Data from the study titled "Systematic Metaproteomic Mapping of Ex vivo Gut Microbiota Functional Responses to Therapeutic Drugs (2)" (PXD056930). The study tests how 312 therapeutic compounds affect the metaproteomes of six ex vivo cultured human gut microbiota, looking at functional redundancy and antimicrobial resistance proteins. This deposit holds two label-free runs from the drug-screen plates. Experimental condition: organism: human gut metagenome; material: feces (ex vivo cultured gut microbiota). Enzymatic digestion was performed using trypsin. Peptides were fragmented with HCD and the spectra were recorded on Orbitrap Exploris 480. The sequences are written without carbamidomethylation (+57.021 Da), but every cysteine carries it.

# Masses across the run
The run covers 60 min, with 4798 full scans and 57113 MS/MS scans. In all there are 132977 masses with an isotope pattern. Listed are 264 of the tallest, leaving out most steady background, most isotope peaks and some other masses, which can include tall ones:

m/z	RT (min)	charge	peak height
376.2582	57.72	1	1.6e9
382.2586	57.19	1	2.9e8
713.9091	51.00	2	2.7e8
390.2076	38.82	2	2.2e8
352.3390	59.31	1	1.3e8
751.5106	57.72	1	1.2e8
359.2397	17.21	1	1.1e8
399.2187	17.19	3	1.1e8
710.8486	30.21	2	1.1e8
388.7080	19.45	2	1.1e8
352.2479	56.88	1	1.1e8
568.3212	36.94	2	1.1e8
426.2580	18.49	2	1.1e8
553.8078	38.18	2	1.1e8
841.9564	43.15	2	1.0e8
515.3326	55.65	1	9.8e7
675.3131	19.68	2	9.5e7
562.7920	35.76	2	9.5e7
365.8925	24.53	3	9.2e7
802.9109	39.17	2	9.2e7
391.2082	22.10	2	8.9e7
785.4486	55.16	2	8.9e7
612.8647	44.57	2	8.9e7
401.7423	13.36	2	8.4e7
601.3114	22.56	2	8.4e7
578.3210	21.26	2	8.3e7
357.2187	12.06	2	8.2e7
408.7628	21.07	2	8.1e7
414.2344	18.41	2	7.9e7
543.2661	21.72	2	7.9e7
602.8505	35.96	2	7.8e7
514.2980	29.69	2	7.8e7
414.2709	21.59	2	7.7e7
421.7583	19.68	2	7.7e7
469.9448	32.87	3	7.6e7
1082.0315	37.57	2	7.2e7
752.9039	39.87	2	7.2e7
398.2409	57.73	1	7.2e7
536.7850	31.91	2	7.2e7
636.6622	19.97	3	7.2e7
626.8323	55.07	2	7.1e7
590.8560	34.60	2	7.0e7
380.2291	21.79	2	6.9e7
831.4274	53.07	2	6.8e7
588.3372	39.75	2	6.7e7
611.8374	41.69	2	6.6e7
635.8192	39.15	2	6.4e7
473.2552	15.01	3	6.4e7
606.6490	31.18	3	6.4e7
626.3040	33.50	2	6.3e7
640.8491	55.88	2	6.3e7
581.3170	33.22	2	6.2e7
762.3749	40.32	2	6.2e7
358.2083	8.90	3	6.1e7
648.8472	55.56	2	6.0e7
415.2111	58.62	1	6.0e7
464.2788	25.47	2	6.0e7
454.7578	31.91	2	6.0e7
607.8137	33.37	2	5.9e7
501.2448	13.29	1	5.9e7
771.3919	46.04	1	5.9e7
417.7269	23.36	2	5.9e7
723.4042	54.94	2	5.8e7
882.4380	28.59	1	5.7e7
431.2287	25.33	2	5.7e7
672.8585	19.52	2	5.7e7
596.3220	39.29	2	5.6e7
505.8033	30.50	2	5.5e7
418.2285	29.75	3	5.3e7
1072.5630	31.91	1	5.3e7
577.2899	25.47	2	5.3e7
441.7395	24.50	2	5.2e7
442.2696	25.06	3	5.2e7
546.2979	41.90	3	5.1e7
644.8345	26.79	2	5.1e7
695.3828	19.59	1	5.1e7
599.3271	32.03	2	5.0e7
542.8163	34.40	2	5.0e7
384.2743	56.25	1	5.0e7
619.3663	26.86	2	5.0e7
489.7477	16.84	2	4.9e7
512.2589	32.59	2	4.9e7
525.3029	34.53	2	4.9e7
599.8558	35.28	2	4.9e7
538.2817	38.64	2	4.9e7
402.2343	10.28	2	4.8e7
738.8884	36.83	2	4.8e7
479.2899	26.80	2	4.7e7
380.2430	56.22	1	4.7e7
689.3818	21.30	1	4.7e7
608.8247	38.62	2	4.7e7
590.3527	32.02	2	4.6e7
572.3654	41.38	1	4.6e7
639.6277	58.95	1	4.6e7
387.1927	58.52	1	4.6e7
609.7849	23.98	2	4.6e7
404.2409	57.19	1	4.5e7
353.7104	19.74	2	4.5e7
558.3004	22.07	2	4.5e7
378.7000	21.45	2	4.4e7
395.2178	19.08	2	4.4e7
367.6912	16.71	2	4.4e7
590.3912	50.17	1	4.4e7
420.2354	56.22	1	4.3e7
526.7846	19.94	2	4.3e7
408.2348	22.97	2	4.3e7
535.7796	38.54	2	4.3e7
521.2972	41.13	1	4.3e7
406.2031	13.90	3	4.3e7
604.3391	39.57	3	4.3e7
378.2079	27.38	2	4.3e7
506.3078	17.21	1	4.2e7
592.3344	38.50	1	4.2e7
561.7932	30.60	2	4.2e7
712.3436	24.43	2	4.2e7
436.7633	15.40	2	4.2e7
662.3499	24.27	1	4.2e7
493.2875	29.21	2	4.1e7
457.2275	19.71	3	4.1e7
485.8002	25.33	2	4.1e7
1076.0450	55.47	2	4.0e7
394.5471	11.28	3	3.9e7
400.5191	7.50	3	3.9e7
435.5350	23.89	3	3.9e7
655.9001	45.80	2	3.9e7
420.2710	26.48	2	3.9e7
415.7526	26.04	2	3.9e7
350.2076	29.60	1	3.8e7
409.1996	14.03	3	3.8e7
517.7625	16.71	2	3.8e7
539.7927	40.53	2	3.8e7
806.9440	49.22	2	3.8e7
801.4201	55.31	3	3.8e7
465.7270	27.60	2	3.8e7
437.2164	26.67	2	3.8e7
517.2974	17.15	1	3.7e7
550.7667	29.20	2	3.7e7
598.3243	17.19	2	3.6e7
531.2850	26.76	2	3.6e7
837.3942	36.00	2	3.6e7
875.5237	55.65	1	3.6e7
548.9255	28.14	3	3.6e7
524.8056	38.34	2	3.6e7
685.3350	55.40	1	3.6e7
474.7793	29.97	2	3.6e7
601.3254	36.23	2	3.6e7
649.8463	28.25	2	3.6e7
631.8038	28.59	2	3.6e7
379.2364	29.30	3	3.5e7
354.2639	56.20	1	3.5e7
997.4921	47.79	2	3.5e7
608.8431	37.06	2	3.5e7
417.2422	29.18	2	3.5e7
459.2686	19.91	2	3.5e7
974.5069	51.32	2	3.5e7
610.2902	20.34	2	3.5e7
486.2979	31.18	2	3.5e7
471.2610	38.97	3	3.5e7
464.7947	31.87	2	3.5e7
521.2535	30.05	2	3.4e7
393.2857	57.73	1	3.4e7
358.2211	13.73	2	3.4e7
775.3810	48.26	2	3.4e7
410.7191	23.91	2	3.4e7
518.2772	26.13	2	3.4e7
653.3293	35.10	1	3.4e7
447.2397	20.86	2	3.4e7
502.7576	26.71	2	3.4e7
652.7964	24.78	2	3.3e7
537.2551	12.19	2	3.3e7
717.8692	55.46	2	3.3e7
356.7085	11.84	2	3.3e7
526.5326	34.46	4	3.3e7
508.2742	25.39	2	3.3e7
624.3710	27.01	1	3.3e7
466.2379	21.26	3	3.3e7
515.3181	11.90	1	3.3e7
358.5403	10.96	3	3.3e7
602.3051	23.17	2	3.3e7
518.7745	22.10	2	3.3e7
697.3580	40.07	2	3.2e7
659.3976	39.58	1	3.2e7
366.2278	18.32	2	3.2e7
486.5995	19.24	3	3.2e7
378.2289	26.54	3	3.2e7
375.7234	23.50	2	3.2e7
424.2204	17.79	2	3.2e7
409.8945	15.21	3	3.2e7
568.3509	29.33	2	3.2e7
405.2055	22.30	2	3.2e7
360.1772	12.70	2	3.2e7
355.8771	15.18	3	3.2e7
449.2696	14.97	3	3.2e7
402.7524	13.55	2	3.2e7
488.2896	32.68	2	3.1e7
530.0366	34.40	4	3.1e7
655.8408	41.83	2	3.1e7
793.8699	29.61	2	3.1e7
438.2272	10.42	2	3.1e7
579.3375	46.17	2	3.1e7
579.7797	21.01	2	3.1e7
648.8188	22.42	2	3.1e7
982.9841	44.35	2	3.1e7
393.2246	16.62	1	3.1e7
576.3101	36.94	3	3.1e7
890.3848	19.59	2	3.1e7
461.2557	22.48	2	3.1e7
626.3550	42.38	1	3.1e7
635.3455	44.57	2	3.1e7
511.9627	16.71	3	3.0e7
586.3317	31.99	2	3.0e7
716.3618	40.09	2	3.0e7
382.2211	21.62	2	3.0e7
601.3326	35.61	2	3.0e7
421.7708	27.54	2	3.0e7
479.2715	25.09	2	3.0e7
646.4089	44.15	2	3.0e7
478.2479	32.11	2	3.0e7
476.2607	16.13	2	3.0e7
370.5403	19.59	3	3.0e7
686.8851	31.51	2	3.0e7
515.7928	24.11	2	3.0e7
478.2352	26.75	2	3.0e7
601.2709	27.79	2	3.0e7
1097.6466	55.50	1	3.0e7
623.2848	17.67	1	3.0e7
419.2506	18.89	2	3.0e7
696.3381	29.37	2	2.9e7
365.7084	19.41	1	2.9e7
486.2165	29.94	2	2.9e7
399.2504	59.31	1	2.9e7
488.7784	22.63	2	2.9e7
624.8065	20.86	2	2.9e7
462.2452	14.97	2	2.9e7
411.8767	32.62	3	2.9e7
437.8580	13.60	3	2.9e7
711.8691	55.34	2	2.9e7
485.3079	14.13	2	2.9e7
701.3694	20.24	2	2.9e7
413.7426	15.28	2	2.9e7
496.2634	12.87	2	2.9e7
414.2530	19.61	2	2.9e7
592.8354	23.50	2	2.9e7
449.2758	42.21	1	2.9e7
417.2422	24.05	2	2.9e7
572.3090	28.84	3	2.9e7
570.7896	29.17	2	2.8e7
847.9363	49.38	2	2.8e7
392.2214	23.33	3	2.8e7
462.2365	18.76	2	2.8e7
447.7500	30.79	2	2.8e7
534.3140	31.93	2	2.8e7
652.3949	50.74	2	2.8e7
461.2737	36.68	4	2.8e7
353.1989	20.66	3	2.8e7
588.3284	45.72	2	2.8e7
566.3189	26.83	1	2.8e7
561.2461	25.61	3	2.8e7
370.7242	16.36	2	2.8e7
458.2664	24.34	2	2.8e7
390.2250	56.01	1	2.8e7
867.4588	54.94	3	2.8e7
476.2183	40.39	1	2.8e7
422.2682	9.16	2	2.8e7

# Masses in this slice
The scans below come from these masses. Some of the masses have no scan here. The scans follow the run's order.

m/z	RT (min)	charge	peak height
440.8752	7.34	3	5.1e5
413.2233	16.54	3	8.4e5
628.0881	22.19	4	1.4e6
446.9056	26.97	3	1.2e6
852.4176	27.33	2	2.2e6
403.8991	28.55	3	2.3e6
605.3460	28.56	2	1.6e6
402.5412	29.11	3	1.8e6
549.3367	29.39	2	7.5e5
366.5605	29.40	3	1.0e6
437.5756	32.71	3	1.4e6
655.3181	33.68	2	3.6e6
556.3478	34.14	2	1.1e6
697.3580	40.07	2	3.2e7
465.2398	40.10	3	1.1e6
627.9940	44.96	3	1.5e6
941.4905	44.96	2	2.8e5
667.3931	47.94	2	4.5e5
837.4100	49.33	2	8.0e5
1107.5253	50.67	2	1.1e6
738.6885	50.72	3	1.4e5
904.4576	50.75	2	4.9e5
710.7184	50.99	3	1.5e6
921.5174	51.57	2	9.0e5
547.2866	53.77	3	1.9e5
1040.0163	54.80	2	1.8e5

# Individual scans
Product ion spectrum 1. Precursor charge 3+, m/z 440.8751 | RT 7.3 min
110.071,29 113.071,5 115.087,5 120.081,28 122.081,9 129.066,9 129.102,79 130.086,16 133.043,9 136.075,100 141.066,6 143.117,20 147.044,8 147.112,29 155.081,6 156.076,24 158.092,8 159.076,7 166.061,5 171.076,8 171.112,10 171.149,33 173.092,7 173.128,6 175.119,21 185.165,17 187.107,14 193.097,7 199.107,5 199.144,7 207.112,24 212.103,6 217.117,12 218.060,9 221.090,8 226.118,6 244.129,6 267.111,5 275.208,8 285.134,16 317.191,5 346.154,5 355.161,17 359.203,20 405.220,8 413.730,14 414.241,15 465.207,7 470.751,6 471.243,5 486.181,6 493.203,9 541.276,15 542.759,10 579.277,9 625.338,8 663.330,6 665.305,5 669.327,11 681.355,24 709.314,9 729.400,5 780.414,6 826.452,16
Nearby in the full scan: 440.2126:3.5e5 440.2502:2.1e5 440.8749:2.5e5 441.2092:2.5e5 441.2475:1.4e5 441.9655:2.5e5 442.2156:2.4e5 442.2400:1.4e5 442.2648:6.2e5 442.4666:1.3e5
Plausible peptides:
* YGCNPNQKPSR (0.99)
Interpreted peaks:
- 136.08: Imm-Y
- 175.12: y1
- 359.20: y3
- 826.45: y7
- 413.73: y7^2
- 133.04: Imm-C(cam)
- 579.28: y10^2
- 158.09: y1-17
- 405.22: y7-17^2
- 221.09: b2
- 193.10: a2
- 470.75: y8^2
- 729.40: y6

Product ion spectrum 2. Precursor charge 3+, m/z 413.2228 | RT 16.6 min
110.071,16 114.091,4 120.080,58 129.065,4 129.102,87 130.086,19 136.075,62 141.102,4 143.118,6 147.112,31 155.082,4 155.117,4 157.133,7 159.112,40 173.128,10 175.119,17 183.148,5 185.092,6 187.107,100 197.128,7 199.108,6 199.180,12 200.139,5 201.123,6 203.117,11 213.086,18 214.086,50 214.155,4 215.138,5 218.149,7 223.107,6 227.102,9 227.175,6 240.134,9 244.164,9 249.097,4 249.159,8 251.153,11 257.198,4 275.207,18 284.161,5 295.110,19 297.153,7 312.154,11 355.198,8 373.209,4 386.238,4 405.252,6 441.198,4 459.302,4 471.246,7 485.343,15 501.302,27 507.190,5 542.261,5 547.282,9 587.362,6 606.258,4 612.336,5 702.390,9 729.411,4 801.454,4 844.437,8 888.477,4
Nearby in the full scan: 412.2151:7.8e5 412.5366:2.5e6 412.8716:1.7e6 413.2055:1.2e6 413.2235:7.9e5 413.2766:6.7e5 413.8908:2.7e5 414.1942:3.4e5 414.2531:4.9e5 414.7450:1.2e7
Plausible peptides:
* SVYSVDQGVKR (0.99)
Interpreted peaks:
- 187.11: b2
- 136.08: Imm-Y
- 159.11: a2
- 175.12: y1
- 702.39: y6
- 587.36: y5
- 459.30: y4
- 801.45: y7

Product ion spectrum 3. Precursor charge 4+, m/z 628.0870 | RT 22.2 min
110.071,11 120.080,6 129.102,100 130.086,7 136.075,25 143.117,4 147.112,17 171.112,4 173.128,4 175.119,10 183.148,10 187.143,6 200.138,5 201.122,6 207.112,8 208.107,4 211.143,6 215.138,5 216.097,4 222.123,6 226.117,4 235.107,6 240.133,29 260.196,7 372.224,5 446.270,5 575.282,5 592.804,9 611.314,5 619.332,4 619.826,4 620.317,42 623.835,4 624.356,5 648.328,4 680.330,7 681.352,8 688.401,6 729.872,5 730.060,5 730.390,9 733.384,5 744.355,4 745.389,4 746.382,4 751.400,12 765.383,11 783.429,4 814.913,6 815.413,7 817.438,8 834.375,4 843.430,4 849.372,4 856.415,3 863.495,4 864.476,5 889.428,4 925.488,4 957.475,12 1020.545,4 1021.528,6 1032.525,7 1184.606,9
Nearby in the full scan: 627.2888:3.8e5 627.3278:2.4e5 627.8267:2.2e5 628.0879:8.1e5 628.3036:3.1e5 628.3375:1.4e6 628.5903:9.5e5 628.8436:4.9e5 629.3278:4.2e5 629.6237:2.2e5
Plausible peptides:
* EKPLKGEVVAVGHGTKDEEM(+15.99)VLK (0.90)
Interpreted peaks:
- 129.10: y1-18
- 240.13: b2-18
- 147.11: y1
- 957.48: y18^2
- 751.40: y21^3
- 765.38: y14^2
- 110.07: Imm-H
- 681.35: y19^3
- 130.09: y1-17
- 680.33: y12^2
- 260.20: y2
- 815.41: y7-64
- 1021.53: y19^2
- 814.91: y15^2
- 733.38: y14-64^2
- 729.87: y13^2
- 864.48: b8-17
- 925.49: y18-64^2
- 746.38: y6-18
- 648.33: y12-64^2
- 623.84: p-17^4
- 863.50: b8-18

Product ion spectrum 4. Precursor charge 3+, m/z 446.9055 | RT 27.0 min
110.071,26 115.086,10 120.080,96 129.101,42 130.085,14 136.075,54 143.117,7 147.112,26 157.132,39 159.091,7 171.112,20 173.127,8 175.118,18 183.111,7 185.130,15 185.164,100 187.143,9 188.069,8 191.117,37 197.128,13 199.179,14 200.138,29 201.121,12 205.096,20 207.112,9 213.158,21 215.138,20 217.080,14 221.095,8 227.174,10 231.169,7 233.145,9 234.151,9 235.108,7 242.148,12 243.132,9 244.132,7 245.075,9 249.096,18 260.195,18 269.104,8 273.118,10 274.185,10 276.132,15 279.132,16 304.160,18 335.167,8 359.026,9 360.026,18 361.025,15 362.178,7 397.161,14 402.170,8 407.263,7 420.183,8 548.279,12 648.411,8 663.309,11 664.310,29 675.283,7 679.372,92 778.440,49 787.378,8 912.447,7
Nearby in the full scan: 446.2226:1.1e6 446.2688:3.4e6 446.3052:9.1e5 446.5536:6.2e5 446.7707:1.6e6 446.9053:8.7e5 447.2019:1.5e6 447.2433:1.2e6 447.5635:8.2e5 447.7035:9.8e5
Plausible peptides:
* ALEIATAHLDER (0.90)
Interpreted peaks:
- 157.13: a2
- 110.07: Imm-H
- 304.16: y2
- 175.12: y1
- 335.17: y5^2
- 912.45: y8

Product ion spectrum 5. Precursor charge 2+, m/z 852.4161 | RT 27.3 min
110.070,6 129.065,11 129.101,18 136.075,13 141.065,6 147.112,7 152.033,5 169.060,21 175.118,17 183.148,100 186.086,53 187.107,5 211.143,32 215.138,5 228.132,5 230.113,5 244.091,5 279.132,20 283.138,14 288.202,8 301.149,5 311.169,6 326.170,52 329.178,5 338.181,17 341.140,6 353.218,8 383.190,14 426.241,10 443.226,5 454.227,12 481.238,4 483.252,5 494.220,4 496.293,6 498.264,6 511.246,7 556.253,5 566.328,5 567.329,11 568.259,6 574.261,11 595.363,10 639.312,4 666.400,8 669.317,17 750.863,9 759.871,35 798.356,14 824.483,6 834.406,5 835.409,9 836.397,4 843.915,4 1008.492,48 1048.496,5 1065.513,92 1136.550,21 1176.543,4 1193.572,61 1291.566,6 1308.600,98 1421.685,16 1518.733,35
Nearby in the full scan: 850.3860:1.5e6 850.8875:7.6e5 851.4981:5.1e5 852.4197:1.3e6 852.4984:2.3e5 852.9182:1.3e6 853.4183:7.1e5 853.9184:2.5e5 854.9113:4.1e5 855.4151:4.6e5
Plausible peptides:
* GQPIDGAGPIETTEYR (0.99)
Interpreted peaks:
- 183.15: int(PI-28)
- 1308.60: y12
- 1065.51: y9
- 1193.57: y11
- 186.09: b2
- 326.17: int(PID)
- 1008.49: y8
- 759.87: y14^2
- 1518.73: y14
- 211.14: int(PI)
- 1136.55: b12
- 169.06: b2-17
- 175.12: y1
- 669.32: y5
- 338.18: y2
- 1421.69: y13
- 798.36: y6
- 283.14: b3
- 383.19: int(PIDG)
- 136.08: Imm-Y
- 454.23: int(QPID)
- 129.07: int(GA)
- 750.86: y14-18^2
- 511.25: b5
- 1291.57: y12-17
- 483.25: a5
- 244.09: int(DGA)
- 1048.50: y9-17
- 639.31: b7
- 494.22: b5-17
- 1176.54: y11-17

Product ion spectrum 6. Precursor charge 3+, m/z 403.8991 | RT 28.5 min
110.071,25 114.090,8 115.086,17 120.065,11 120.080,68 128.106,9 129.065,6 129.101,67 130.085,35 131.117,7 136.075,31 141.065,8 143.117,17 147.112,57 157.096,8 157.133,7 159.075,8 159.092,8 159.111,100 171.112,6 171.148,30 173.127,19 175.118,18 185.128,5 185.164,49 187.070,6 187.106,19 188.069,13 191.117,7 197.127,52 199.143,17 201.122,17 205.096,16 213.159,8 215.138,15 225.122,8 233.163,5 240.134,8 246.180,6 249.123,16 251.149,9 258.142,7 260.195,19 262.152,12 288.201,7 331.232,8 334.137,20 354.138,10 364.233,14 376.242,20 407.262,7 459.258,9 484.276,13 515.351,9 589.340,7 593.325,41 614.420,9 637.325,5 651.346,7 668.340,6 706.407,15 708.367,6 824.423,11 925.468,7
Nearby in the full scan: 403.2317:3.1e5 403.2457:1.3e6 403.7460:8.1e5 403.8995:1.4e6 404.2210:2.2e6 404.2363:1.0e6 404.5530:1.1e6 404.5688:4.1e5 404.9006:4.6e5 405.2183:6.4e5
Plausible peptides:
* ELSEHVALALK (0.99)
Interpreted peaks:
- 129.10: y1-18
- 147.11: y1
- 130.09: y1-17
- 110.07: Imm-H
- 376.24: y7^2
- 260.20: y2
- 215.14: a2
- 484.28: y9^2
- 614.42: y6
- 515.35: y5
- 331.23: y3
- 225.12: b2-18

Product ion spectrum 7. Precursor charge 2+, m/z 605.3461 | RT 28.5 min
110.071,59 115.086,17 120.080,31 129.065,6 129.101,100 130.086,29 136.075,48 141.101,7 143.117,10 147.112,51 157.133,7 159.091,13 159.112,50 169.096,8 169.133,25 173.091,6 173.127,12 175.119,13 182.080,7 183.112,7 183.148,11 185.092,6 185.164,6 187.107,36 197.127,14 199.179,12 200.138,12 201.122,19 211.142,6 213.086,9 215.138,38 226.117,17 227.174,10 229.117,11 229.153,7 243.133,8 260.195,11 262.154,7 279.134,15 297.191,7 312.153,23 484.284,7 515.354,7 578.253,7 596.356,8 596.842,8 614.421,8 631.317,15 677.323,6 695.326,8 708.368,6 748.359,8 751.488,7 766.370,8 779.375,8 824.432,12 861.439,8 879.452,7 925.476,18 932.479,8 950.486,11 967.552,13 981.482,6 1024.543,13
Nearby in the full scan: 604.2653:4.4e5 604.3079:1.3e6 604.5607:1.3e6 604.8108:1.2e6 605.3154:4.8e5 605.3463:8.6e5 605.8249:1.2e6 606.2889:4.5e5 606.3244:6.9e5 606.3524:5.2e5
Same neutral mass as scan 6, in a different charge state and at about the same time. The peaks in common include scan 6's y1, y2, y5, y6 and y9^2.
Plausible peptides:
* ELSEHVALALK (0.99)
Interpreted peaks:
- 129.10: y1-18
- 110.07: Imm-H
- 147.11: y1
- 215.14: a2
- 130.09: y1-17
- 312.15: b3-18
- 967.55: y9
- 260.20: y2
- 950.49: b9
- 766.37: b7
- 243.13: b2
- 861.44: b8-18
- 614.42: y6
- 695.33: b6
- 748.36: b7-18
- 932.48: b9-18
- 484.28: y9^2
- 879.45: b8
- 515.35: y5
- 578.25: b5-18
- 677.32: b6-18

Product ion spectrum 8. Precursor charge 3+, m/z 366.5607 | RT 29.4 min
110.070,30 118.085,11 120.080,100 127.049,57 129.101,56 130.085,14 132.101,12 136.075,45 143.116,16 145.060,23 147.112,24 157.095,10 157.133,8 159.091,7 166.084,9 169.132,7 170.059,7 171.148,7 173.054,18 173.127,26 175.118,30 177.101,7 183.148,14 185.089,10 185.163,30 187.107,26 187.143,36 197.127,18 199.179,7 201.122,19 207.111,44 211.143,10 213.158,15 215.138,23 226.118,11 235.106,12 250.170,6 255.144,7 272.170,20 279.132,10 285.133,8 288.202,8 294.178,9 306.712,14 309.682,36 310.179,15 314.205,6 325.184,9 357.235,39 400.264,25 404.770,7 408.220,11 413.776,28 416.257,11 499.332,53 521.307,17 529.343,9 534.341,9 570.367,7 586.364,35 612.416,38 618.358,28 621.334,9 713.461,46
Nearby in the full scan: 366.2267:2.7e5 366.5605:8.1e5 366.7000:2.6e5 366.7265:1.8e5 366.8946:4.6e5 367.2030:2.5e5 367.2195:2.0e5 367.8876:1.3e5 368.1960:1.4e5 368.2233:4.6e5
Plausible peptides:
* GDVLTLVKPR (0.99)
Interpreted peaks:
- 499.33: y4
- 713.46: y6
- 357.24: y6^2
- 612.42: y5
- 175.12: y1
- 413.78: y7^2
- 400.26: y3
- 145.06: a2
- 272.17: y2
- 173.05: b2
- 306.71: y5^2
- 404.77: y7-18^2
- 255.14: y2-17
- 250.17: y4^2
- 314.21: int(VLT)

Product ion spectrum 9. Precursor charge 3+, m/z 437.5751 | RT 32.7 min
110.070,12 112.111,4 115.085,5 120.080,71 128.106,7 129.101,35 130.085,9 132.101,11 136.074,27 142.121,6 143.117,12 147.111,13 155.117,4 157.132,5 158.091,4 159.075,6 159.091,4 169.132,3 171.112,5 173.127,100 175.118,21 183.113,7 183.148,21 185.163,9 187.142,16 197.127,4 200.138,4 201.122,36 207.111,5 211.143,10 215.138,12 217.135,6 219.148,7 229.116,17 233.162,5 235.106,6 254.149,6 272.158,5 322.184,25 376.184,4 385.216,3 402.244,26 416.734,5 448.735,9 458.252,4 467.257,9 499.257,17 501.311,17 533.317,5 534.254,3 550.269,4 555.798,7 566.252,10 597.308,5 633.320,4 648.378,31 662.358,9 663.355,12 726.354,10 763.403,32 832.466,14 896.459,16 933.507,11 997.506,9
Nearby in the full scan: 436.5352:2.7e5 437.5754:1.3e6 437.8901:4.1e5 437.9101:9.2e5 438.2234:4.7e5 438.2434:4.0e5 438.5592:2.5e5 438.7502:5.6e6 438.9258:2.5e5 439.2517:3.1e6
Plausible peptides:
* TVITGDGHLELR (0.55)
Interpreted peaks:
- 173.13: a2
- 201.12: b2
- 175.12: y1
- 499.26: y9^2
- 896.46: y8
- 110.07: Imm-H
- 997.51: y9
- 448.74: y8^2
- 555.80: y10^2
- 183.11: b2-18
- 254.15: int(ITG-18)
- 272.16: int(ITG)
- 158.09: y1-17

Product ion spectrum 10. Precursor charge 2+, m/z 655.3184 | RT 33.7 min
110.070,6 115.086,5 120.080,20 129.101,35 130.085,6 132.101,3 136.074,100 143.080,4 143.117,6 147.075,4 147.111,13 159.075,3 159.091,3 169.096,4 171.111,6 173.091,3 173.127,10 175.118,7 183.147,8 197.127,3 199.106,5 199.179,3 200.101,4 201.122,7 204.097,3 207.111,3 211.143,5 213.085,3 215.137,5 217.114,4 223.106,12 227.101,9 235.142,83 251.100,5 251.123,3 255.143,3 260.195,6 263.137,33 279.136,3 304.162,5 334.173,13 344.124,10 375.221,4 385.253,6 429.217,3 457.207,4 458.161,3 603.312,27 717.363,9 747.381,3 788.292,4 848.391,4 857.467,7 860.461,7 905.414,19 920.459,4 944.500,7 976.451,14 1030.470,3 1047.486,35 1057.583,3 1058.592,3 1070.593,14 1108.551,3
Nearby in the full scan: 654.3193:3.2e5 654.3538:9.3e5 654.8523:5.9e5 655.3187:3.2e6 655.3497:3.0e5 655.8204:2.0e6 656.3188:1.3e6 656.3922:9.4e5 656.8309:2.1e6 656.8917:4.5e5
Plausible peptides:
* YVAAGMNPMDLK (0.99)
Interpreted peaks:
- 136.07: Imm-Y
- 235.14: a2
- 1047.49: y10
- 129.10: y1-18
- 263.14: b2
- 603.31: y5
- 905.41: y8
- 976.45: y9
- 147.11: y1
- 334.17: b3
- 344.12: int(PMD)
- 130.09: y1-17
- 143.12: int(VA-28)
- 260.20: y2
- 171.11: int(VA)
- 115.09: int(AA-28)
- 375.22: y3
- 848.39: y7
- 143.08: int(AA)
- 200.10: int(AAG)
- 457.21: int(PMDL)
- 1030.47: y10-17

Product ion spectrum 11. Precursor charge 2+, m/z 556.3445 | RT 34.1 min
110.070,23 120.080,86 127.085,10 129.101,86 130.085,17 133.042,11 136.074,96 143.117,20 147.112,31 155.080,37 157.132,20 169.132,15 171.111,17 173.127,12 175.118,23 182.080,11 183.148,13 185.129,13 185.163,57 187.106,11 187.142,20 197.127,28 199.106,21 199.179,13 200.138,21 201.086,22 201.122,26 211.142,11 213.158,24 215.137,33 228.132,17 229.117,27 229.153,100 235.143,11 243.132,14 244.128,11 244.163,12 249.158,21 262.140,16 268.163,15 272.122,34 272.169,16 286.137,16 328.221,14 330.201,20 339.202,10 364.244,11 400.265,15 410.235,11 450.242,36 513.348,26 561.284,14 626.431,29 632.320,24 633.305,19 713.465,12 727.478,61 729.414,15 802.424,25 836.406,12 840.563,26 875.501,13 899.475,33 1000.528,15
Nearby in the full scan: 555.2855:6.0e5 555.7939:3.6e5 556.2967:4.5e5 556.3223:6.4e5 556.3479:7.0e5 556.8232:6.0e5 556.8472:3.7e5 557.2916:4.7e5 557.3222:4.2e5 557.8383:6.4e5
Relative to scan 8, the neutral mass is about 14.01 Da heavier. Shared peaks include scan 8's y1 and y2. Shifted by that mass, divided by the ion's charge: that scan's y4 to 513.35, y5 to 626.43, y6 to 727.48, y6^2 to 364.24.
Plausible peptides:
* GDVLTLVK(+14.02)PR (0.50)
Interpreted peaks:
- 727.48: y6
- 272.12: b3
- 626.43: y5
- 513.35: y4
- 840.56: y7
- 175.12: y1
- 272.17: y2
- 364.24: y6^2
- 244.13: a3

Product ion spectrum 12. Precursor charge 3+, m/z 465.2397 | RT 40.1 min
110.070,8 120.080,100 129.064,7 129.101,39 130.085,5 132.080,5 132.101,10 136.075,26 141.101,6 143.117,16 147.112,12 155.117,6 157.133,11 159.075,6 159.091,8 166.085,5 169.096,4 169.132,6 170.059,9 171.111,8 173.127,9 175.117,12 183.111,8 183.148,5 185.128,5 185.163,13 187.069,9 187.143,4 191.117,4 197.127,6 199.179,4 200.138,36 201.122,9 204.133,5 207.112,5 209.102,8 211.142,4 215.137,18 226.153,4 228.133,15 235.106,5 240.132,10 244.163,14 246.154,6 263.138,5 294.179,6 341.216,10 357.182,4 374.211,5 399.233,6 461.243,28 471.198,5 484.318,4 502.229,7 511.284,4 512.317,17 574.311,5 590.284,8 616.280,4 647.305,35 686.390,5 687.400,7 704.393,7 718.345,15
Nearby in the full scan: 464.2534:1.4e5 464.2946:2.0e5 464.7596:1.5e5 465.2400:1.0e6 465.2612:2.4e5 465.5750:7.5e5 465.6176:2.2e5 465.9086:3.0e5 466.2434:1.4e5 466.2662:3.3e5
Plausible peptides:
* NLLTSFAGESQAR (0.99)
Interpreted peaks:
- 120.08: Imm-F
- 200.14: a2
- 647.31: y6
- 461.24: y4
- 228.13: b2
- 718.35: y7
- 175.12: y1
- 341.22: b3
- 590.28: y5
- 246.15: y2
- 374.21: y3
- 511.28: b5-18
- 357.18: y3-17

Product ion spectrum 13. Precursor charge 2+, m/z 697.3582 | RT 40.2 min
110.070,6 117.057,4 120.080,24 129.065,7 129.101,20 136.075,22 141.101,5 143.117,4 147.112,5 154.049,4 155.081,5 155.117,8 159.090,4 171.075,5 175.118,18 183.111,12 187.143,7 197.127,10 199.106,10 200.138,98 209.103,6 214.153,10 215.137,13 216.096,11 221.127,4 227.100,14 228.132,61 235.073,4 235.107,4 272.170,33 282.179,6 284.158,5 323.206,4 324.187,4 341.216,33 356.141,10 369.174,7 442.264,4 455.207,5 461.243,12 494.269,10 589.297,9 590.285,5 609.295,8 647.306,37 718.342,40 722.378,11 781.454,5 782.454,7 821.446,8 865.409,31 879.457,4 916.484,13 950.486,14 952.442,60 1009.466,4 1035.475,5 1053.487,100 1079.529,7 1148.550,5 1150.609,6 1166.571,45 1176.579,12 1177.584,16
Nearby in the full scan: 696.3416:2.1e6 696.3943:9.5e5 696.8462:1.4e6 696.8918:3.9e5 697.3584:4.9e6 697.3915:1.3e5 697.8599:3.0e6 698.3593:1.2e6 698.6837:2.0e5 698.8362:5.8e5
Same neutral mass as scan 12, at another charge and at about the same time. The peaks in common include scan 12's b2, b3, y1, y4, y5, y6 and y7.
Plausible peptides:
* NLLTSFAGESQAR (0.99)
Interpreted peaks:
- 1053.49: y10
- 200.14: a2
- 228.13: b2
- 952.44: y9
- 1166.57: y11
- 718.34: y7
- 647.31: y6
- 341.22: b3
- 865.41: y8
- 120.08: Imm-F
- 175.12: y1
- 215.14: int(LT)
- 461.24: y4
- 216.10: int(SQ)
- 197.13: int(LT-18)
- 129.07: int(AG)
- 187.14: int(LT-28)
- 1148.55: b11
- 1035.48: y10-18
- 590.29: y5
- 235.11: int(SF)
- 324.19: b3-17
- 323.21: b3-18
- 442.26: b4

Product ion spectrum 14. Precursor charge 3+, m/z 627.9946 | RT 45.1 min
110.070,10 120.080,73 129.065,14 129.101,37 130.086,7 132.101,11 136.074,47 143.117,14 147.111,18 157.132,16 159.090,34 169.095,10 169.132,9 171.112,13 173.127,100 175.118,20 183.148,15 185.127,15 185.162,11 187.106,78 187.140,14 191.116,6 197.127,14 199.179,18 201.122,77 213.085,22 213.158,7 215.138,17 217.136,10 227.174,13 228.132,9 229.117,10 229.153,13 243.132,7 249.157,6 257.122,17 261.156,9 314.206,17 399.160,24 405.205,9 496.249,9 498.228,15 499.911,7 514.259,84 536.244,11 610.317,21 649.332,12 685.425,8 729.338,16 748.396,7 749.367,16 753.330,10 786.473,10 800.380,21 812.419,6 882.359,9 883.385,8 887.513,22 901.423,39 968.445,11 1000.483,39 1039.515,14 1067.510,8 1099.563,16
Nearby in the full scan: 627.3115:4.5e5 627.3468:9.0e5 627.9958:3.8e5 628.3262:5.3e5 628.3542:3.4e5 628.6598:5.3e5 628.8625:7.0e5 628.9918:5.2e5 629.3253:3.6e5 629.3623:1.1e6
Plausible peptides:
* SLIAPDWVVTAGHCISR (0.99)
Interpreted peaks:
- 173.13: a2
- 201.12: b2
- 901.42: y8
- 1000.48: y9
- 159.09: Imm-W
- 800.38: y7
- 175.12: y1
- 314.21: b3
- 1099.56: y10
- 749.37: y13^2
- 729.34: y6
- 110.07: Imm-H

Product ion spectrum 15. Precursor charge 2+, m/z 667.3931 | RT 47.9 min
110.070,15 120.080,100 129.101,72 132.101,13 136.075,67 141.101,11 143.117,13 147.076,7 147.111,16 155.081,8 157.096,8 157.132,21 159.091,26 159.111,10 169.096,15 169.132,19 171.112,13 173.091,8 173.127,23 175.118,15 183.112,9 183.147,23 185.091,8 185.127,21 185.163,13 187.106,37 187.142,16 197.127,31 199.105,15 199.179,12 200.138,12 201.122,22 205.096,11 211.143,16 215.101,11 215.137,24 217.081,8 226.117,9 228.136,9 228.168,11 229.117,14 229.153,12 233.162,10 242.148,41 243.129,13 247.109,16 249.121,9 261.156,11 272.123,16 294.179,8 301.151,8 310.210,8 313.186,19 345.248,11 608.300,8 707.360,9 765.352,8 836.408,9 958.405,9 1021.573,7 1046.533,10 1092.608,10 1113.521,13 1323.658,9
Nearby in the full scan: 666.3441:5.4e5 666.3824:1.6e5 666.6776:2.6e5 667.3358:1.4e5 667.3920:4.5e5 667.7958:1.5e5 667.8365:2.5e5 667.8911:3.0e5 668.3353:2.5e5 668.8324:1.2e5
Plausible peptides:
* AGIALTDTFVKVV (0.35)
Interpreted peaks:
- 120.08: Imm-F
- 242.15: b3
- 313.19: b4
- 345.25: y3
- 1092.61: y10
- 1021.57: y9

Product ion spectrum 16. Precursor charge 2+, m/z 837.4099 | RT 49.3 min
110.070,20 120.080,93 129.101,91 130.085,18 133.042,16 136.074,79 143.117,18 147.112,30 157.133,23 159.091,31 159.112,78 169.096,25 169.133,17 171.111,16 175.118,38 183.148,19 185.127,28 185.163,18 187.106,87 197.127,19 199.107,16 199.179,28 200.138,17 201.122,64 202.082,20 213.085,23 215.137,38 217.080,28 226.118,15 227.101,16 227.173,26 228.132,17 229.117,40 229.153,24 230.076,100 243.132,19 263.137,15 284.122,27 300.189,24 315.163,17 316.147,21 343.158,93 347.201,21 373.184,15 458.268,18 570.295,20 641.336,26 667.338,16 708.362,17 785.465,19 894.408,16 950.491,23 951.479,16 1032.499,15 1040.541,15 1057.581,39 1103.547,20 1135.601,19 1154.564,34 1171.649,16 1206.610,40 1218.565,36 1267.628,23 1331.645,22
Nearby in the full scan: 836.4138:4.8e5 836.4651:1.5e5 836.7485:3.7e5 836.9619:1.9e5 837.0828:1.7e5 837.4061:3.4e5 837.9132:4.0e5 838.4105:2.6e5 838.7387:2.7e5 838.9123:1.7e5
Plausible peptides:
* NDLLDADYLAYM(+15.99)LK (0.99)
Interpreted peaks:
- 230.08: b2
- 343.16: b3
- 129.10: y1-18
- 136.07: Imm-Y
- 1218.57: y10
- 1154.56: y10-64
- 147.11: y1
- 641.34: y5
- 1331.65: y11
- 202.08: a2
- 1103.55: y9
- 570.30: y4
- 130.09: y1-17
- 315.16: a3
- 1032.50: y8

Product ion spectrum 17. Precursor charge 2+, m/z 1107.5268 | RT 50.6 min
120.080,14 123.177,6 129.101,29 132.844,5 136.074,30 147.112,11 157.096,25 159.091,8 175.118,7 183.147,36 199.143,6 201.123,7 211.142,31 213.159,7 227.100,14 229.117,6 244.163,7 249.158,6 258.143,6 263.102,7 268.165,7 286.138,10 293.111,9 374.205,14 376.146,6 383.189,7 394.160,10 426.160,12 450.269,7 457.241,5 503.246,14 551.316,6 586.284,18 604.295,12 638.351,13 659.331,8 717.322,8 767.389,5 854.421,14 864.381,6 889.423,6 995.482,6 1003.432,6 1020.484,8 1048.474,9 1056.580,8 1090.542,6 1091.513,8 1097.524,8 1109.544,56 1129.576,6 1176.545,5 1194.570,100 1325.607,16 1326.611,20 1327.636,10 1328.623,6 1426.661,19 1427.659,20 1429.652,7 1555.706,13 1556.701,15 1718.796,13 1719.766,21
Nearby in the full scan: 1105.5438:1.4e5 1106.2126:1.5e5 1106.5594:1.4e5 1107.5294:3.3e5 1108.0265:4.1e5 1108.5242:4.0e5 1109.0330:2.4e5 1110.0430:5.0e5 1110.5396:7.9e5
Plausible peptides:
* GVEPIYETMPGWSESTFGVK (0.99)
Interpreted peaks:
- 1194.57: y11
- 183.15: int(PI-28)
- 211.14: int(PI)
- 136.07: Imm-Y
- 129.10: a2
- 157.10: b2
- 1326.61: y12 13C
- 1427.66: y13 13C
- 1426.66: y13
- 1325.61: y12
- 1556.70: y14 13C
- 227.10: int(EP)
- 854.42: y8
- 374.21: int(PIY)
- 503.25: int(EPIY)
- 120.08: Imm-F
- 1555.71: y14
- 638.35: y6
- 604.30: int(PIYET)
- 147.11: y1
- 394.16: int(YET)
- 286.14: b3
- 293.11: int(YE)
- 1097.52: y10
- 159.09: Imm-W
- 659.33: b6
- 450.27: y4
- 383.19: b4
- 201.12: int(VE-28)
- 1429.65: b13-18
- 258.14: a3
- 229.12: int(VE)
- 551.32: y5
- 376.15: int(YET-18)
- 889.42: b8
- 767.39: y7

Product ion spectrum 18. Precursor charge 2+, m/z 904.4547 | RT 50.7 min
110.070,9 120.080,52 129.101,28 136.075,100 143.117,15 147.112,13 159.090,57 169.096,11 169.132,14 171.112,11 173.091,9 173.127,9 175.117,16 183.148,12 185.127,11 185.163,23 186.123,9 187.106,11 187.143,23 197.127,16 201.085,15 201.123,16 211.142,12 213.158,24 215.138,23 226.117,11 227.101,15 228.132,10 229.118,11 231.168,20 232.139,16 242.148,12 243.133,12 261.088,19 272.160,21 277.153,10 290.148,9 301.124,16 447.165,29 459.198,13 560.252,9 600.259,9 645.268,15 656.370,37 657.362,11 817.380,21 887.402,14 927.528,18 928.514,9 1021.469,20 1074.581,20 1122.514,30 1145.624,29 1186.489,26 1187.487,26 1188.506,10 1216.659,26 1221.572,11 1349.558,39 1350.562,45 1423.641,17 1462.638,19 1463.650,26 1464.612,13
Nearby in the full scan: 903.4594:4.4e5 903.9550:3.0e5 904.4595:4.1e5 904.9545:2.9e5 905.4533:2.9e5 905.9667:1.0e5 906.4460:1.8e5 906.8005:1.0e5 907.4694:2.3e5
Plausible peptides:
* AAMGNFAAFSAIPGVEVR (0.90)
Interpreted peaks:
- 120.08: Imm-F
- 656.37: y6
- 1145.62: y11
- 1216.66: y12
- 1074.58: y10
- 927.53: y9
- 175.12: y1
- 645.27: b7-18

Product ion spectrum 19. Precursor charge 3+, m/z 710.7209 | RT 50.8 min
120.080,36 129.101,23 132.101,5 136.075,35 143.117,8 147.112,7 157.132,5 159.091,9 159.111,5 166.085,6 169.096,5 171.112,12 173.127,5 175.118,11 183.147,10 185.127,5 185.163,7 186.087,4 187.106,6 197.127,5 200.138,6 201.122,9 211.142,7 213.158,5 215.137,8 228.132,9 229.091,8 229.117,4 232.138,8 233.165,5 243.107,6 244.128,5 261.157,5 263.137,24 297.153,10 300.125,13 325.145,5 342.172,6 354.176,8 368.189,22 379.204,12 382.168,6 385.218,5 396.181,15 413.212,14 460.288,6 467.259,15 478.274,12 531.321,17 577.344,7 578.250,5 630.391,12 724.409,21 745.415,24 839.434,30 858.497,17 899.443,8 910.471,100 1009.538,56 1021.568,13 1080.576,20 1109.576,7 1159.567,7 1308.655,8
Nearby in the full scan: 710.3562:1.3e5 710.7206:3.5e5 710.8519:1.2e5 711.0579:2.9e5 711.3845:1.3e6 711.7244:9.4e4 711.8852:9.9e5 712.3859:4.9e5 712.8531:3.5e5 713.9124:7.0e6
Plausible peptides:
* TKEPGSLGEPLYLDVAATLR (0.90)
Interpreted peaks:
- 136.08: Imm-Y
- 745.42: y7
- 531.32: y5
- 858.50: y8
- 1021.57: y9
- 630.39: y6
- 175.12: y1
- 899.44: b9
- 1109.58: b11
- 460.29: y4

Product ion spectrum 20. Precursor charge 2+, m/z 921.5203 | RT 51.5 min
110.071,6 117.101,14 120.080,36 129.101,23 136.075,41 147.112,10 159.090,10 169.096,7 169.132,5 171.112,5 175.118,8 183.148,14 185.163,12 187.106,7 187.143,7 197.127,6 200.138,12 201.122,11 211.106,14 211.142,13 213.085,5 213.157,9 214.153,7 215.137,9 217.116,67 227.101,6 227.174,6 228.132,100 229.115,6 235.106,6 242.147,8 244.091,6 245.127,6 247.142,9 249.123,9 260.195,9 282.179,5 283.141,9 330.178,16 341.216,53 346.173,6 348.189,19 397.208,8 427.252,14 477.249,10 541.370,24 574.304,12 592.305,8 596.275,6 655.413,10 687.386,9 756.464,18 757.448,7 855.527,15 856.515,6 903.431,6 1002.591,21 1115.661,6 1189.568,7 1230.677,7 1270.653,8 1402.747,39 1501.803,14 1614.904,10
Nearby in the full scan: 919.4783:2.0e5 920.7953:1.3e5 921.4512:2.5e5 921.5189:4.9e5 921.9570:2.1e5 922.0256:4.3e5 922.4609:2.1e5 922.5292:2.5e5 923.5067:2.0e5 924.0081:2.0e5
Plausible peptides:
* VQLVGDDLFVTNPAILK (0.99)
Interpreted peaks:
- 228.13: b2
- 341.22: b3
- 1402.75: y13
- 120.08: Imm-F
- 541.37: y5
- 129.10: y1-18
- 1002.59: y9
- 348.19: int(FVT)
- 756.46: y7
- 330.18: int(FVT-18)
- 855.53: y8
- 1501.80: y14
- 211.11: b2-17
- 200.14: a2
- 185.16: int(LV-28)
- 201.12: int(VT)
- 147.11: y1
- 1614.90: y15
- 655.41: y6
- 213.16: int(LV)
- 247.14: int(FV)
- 260.20: y2
- 242.15: int(QL)
- 169.10: int(PA)
- 214.15: int(QL-28)
- 1115.66: y10
- 229.12: int(DL)
- 227.17: int(IL)
- 282.18: int(PAI)

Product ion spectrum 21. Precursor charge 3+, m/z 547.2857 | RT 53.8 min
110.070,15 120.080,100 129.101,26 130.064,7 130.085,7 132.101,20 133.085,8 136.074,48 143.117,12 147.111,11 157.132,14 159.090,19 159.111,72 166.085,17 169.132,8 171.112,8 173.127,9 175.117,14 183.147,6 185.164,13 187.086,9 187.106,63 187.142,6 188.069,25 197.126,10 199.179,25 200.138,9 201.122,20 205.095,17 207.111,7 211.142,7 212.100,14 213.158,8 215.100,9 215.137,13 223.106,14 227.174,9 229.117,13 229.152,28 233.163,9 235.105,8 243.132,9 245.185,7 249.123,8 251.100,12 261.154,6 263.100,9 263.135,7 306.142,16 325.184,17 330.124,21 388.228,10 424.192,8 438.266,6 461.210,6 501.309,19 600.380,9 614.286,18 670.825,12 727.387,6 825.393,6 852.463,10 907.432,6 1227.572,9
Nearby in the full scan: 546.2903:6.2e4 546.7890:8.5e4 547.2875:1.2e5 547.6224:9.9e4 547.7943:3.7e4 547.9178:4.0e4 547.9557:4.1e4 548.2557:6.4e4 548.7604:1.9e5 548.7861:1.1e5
Plausible peptides:
* SVLLDEMDHVIAAAR (0.99)
Interpreted peaks:
- 159.11: a2
- 187.11: b2
- 501.31: y5
- 614.29: y11^2
- 110.07: Imm-H
- 175.12: y1
- 670.83: y12^2
- 852.46: y8
- 388.23: y4
- 600.38: y6
- 1227.57: y11

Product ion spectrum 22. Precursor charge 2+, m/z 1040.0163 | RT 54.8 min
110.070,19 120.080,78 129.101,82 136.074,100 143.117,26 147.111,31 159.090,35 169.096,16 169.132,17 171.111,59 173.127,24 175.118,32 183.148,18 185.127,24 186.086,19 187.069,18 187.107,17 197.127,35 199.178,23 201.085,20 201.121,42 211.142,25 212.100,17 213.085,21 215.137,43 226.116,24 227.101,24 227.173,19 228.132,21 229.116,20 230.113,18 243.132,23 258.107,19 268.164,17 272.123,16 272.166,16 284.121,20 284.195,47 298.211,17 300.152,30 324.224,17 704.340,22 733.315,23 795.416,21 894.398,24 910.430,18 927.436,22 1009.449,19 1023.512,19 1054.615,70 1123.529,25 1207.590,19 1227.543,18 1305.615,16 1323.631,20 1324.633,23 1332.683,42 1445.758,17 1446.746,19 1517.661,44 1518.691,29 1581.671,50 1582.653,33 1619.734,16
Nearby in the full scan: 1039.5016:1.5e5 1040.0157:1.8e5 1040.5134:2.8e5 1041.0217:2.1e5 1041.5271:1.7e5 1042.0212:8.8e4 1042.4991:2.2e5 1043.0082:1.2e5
Plausible peptides:
* DALLENVTVAADGTIDFADK picked at isotope +1 (0.35)
* DALLEN(+0.98)VTVAADGTIDFADK (0.05)
Either deamidation, or the instrument picked a heavier isotope.
Interpreted peaks, taking the likeliest candidate:
- 129.10: y1-18
- 120.08: Imm-F
- 147.11: y1
- 300.15: b3
- 1324.63: y13 13C
- 1323.63: y13
- 187.07: b2
- 1305.62: y13-18

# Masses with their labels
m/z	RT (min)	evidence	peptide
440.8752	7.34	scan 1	YGCNPNQKPSR
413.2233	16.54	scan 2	SVYSVDQGVKR
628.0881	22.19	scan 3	EKPLKGEVVAVGHGTKDEEM(+15.99)VLK
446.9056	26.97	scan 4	ALEIATAHLDER
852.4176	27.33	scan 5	GQPIDGAGPIETTEYR
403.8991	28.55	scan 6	ELSEHVALALK
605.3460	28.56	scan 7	ELSEHVALALK
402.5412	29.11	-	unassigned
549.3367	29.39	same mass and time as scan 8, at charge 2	GDVLTLVKPR
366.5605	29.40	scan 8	GDVLTLVKPR
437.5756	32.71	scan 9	TVITGDGHLELR (uncertain)
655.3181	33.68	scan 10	YVAAGMNPMDLK
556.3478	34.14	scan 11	GDVLTLVK(+14.02)PR (uncertain)
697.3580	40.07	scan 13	NLLTSFAGESQAR
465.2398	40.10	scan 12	NLLTSFAGESQAR
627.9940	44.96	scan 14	SLIAPDWVVTAGHCISR
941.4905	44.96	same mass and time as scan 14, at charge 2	SLIAPDWVVTAGHCISR
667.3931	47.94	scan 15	AGIALTDTFVKVV (only a guess)
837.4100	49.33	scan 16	NDLLDADYLAYM(+15.99)LK
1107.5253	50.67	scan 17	GVEPIYETMPGWSESTFGVK
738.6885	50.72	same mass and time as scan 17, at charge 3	GVEPIYETMPGWSESTFGVK
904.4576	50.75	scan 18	AAMGNFAAFSAIPGVEVR
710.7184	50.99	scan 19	TKEPGSLGEPLYLDVAATLR
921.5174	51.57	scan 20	VQLVGDDLFVTNPAILK
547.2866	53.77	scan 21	SVLLDEMDHVIAAAR
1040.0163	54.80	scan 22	DALLENVTVAADGTIDFADK picked at isotope +1 (only a guess)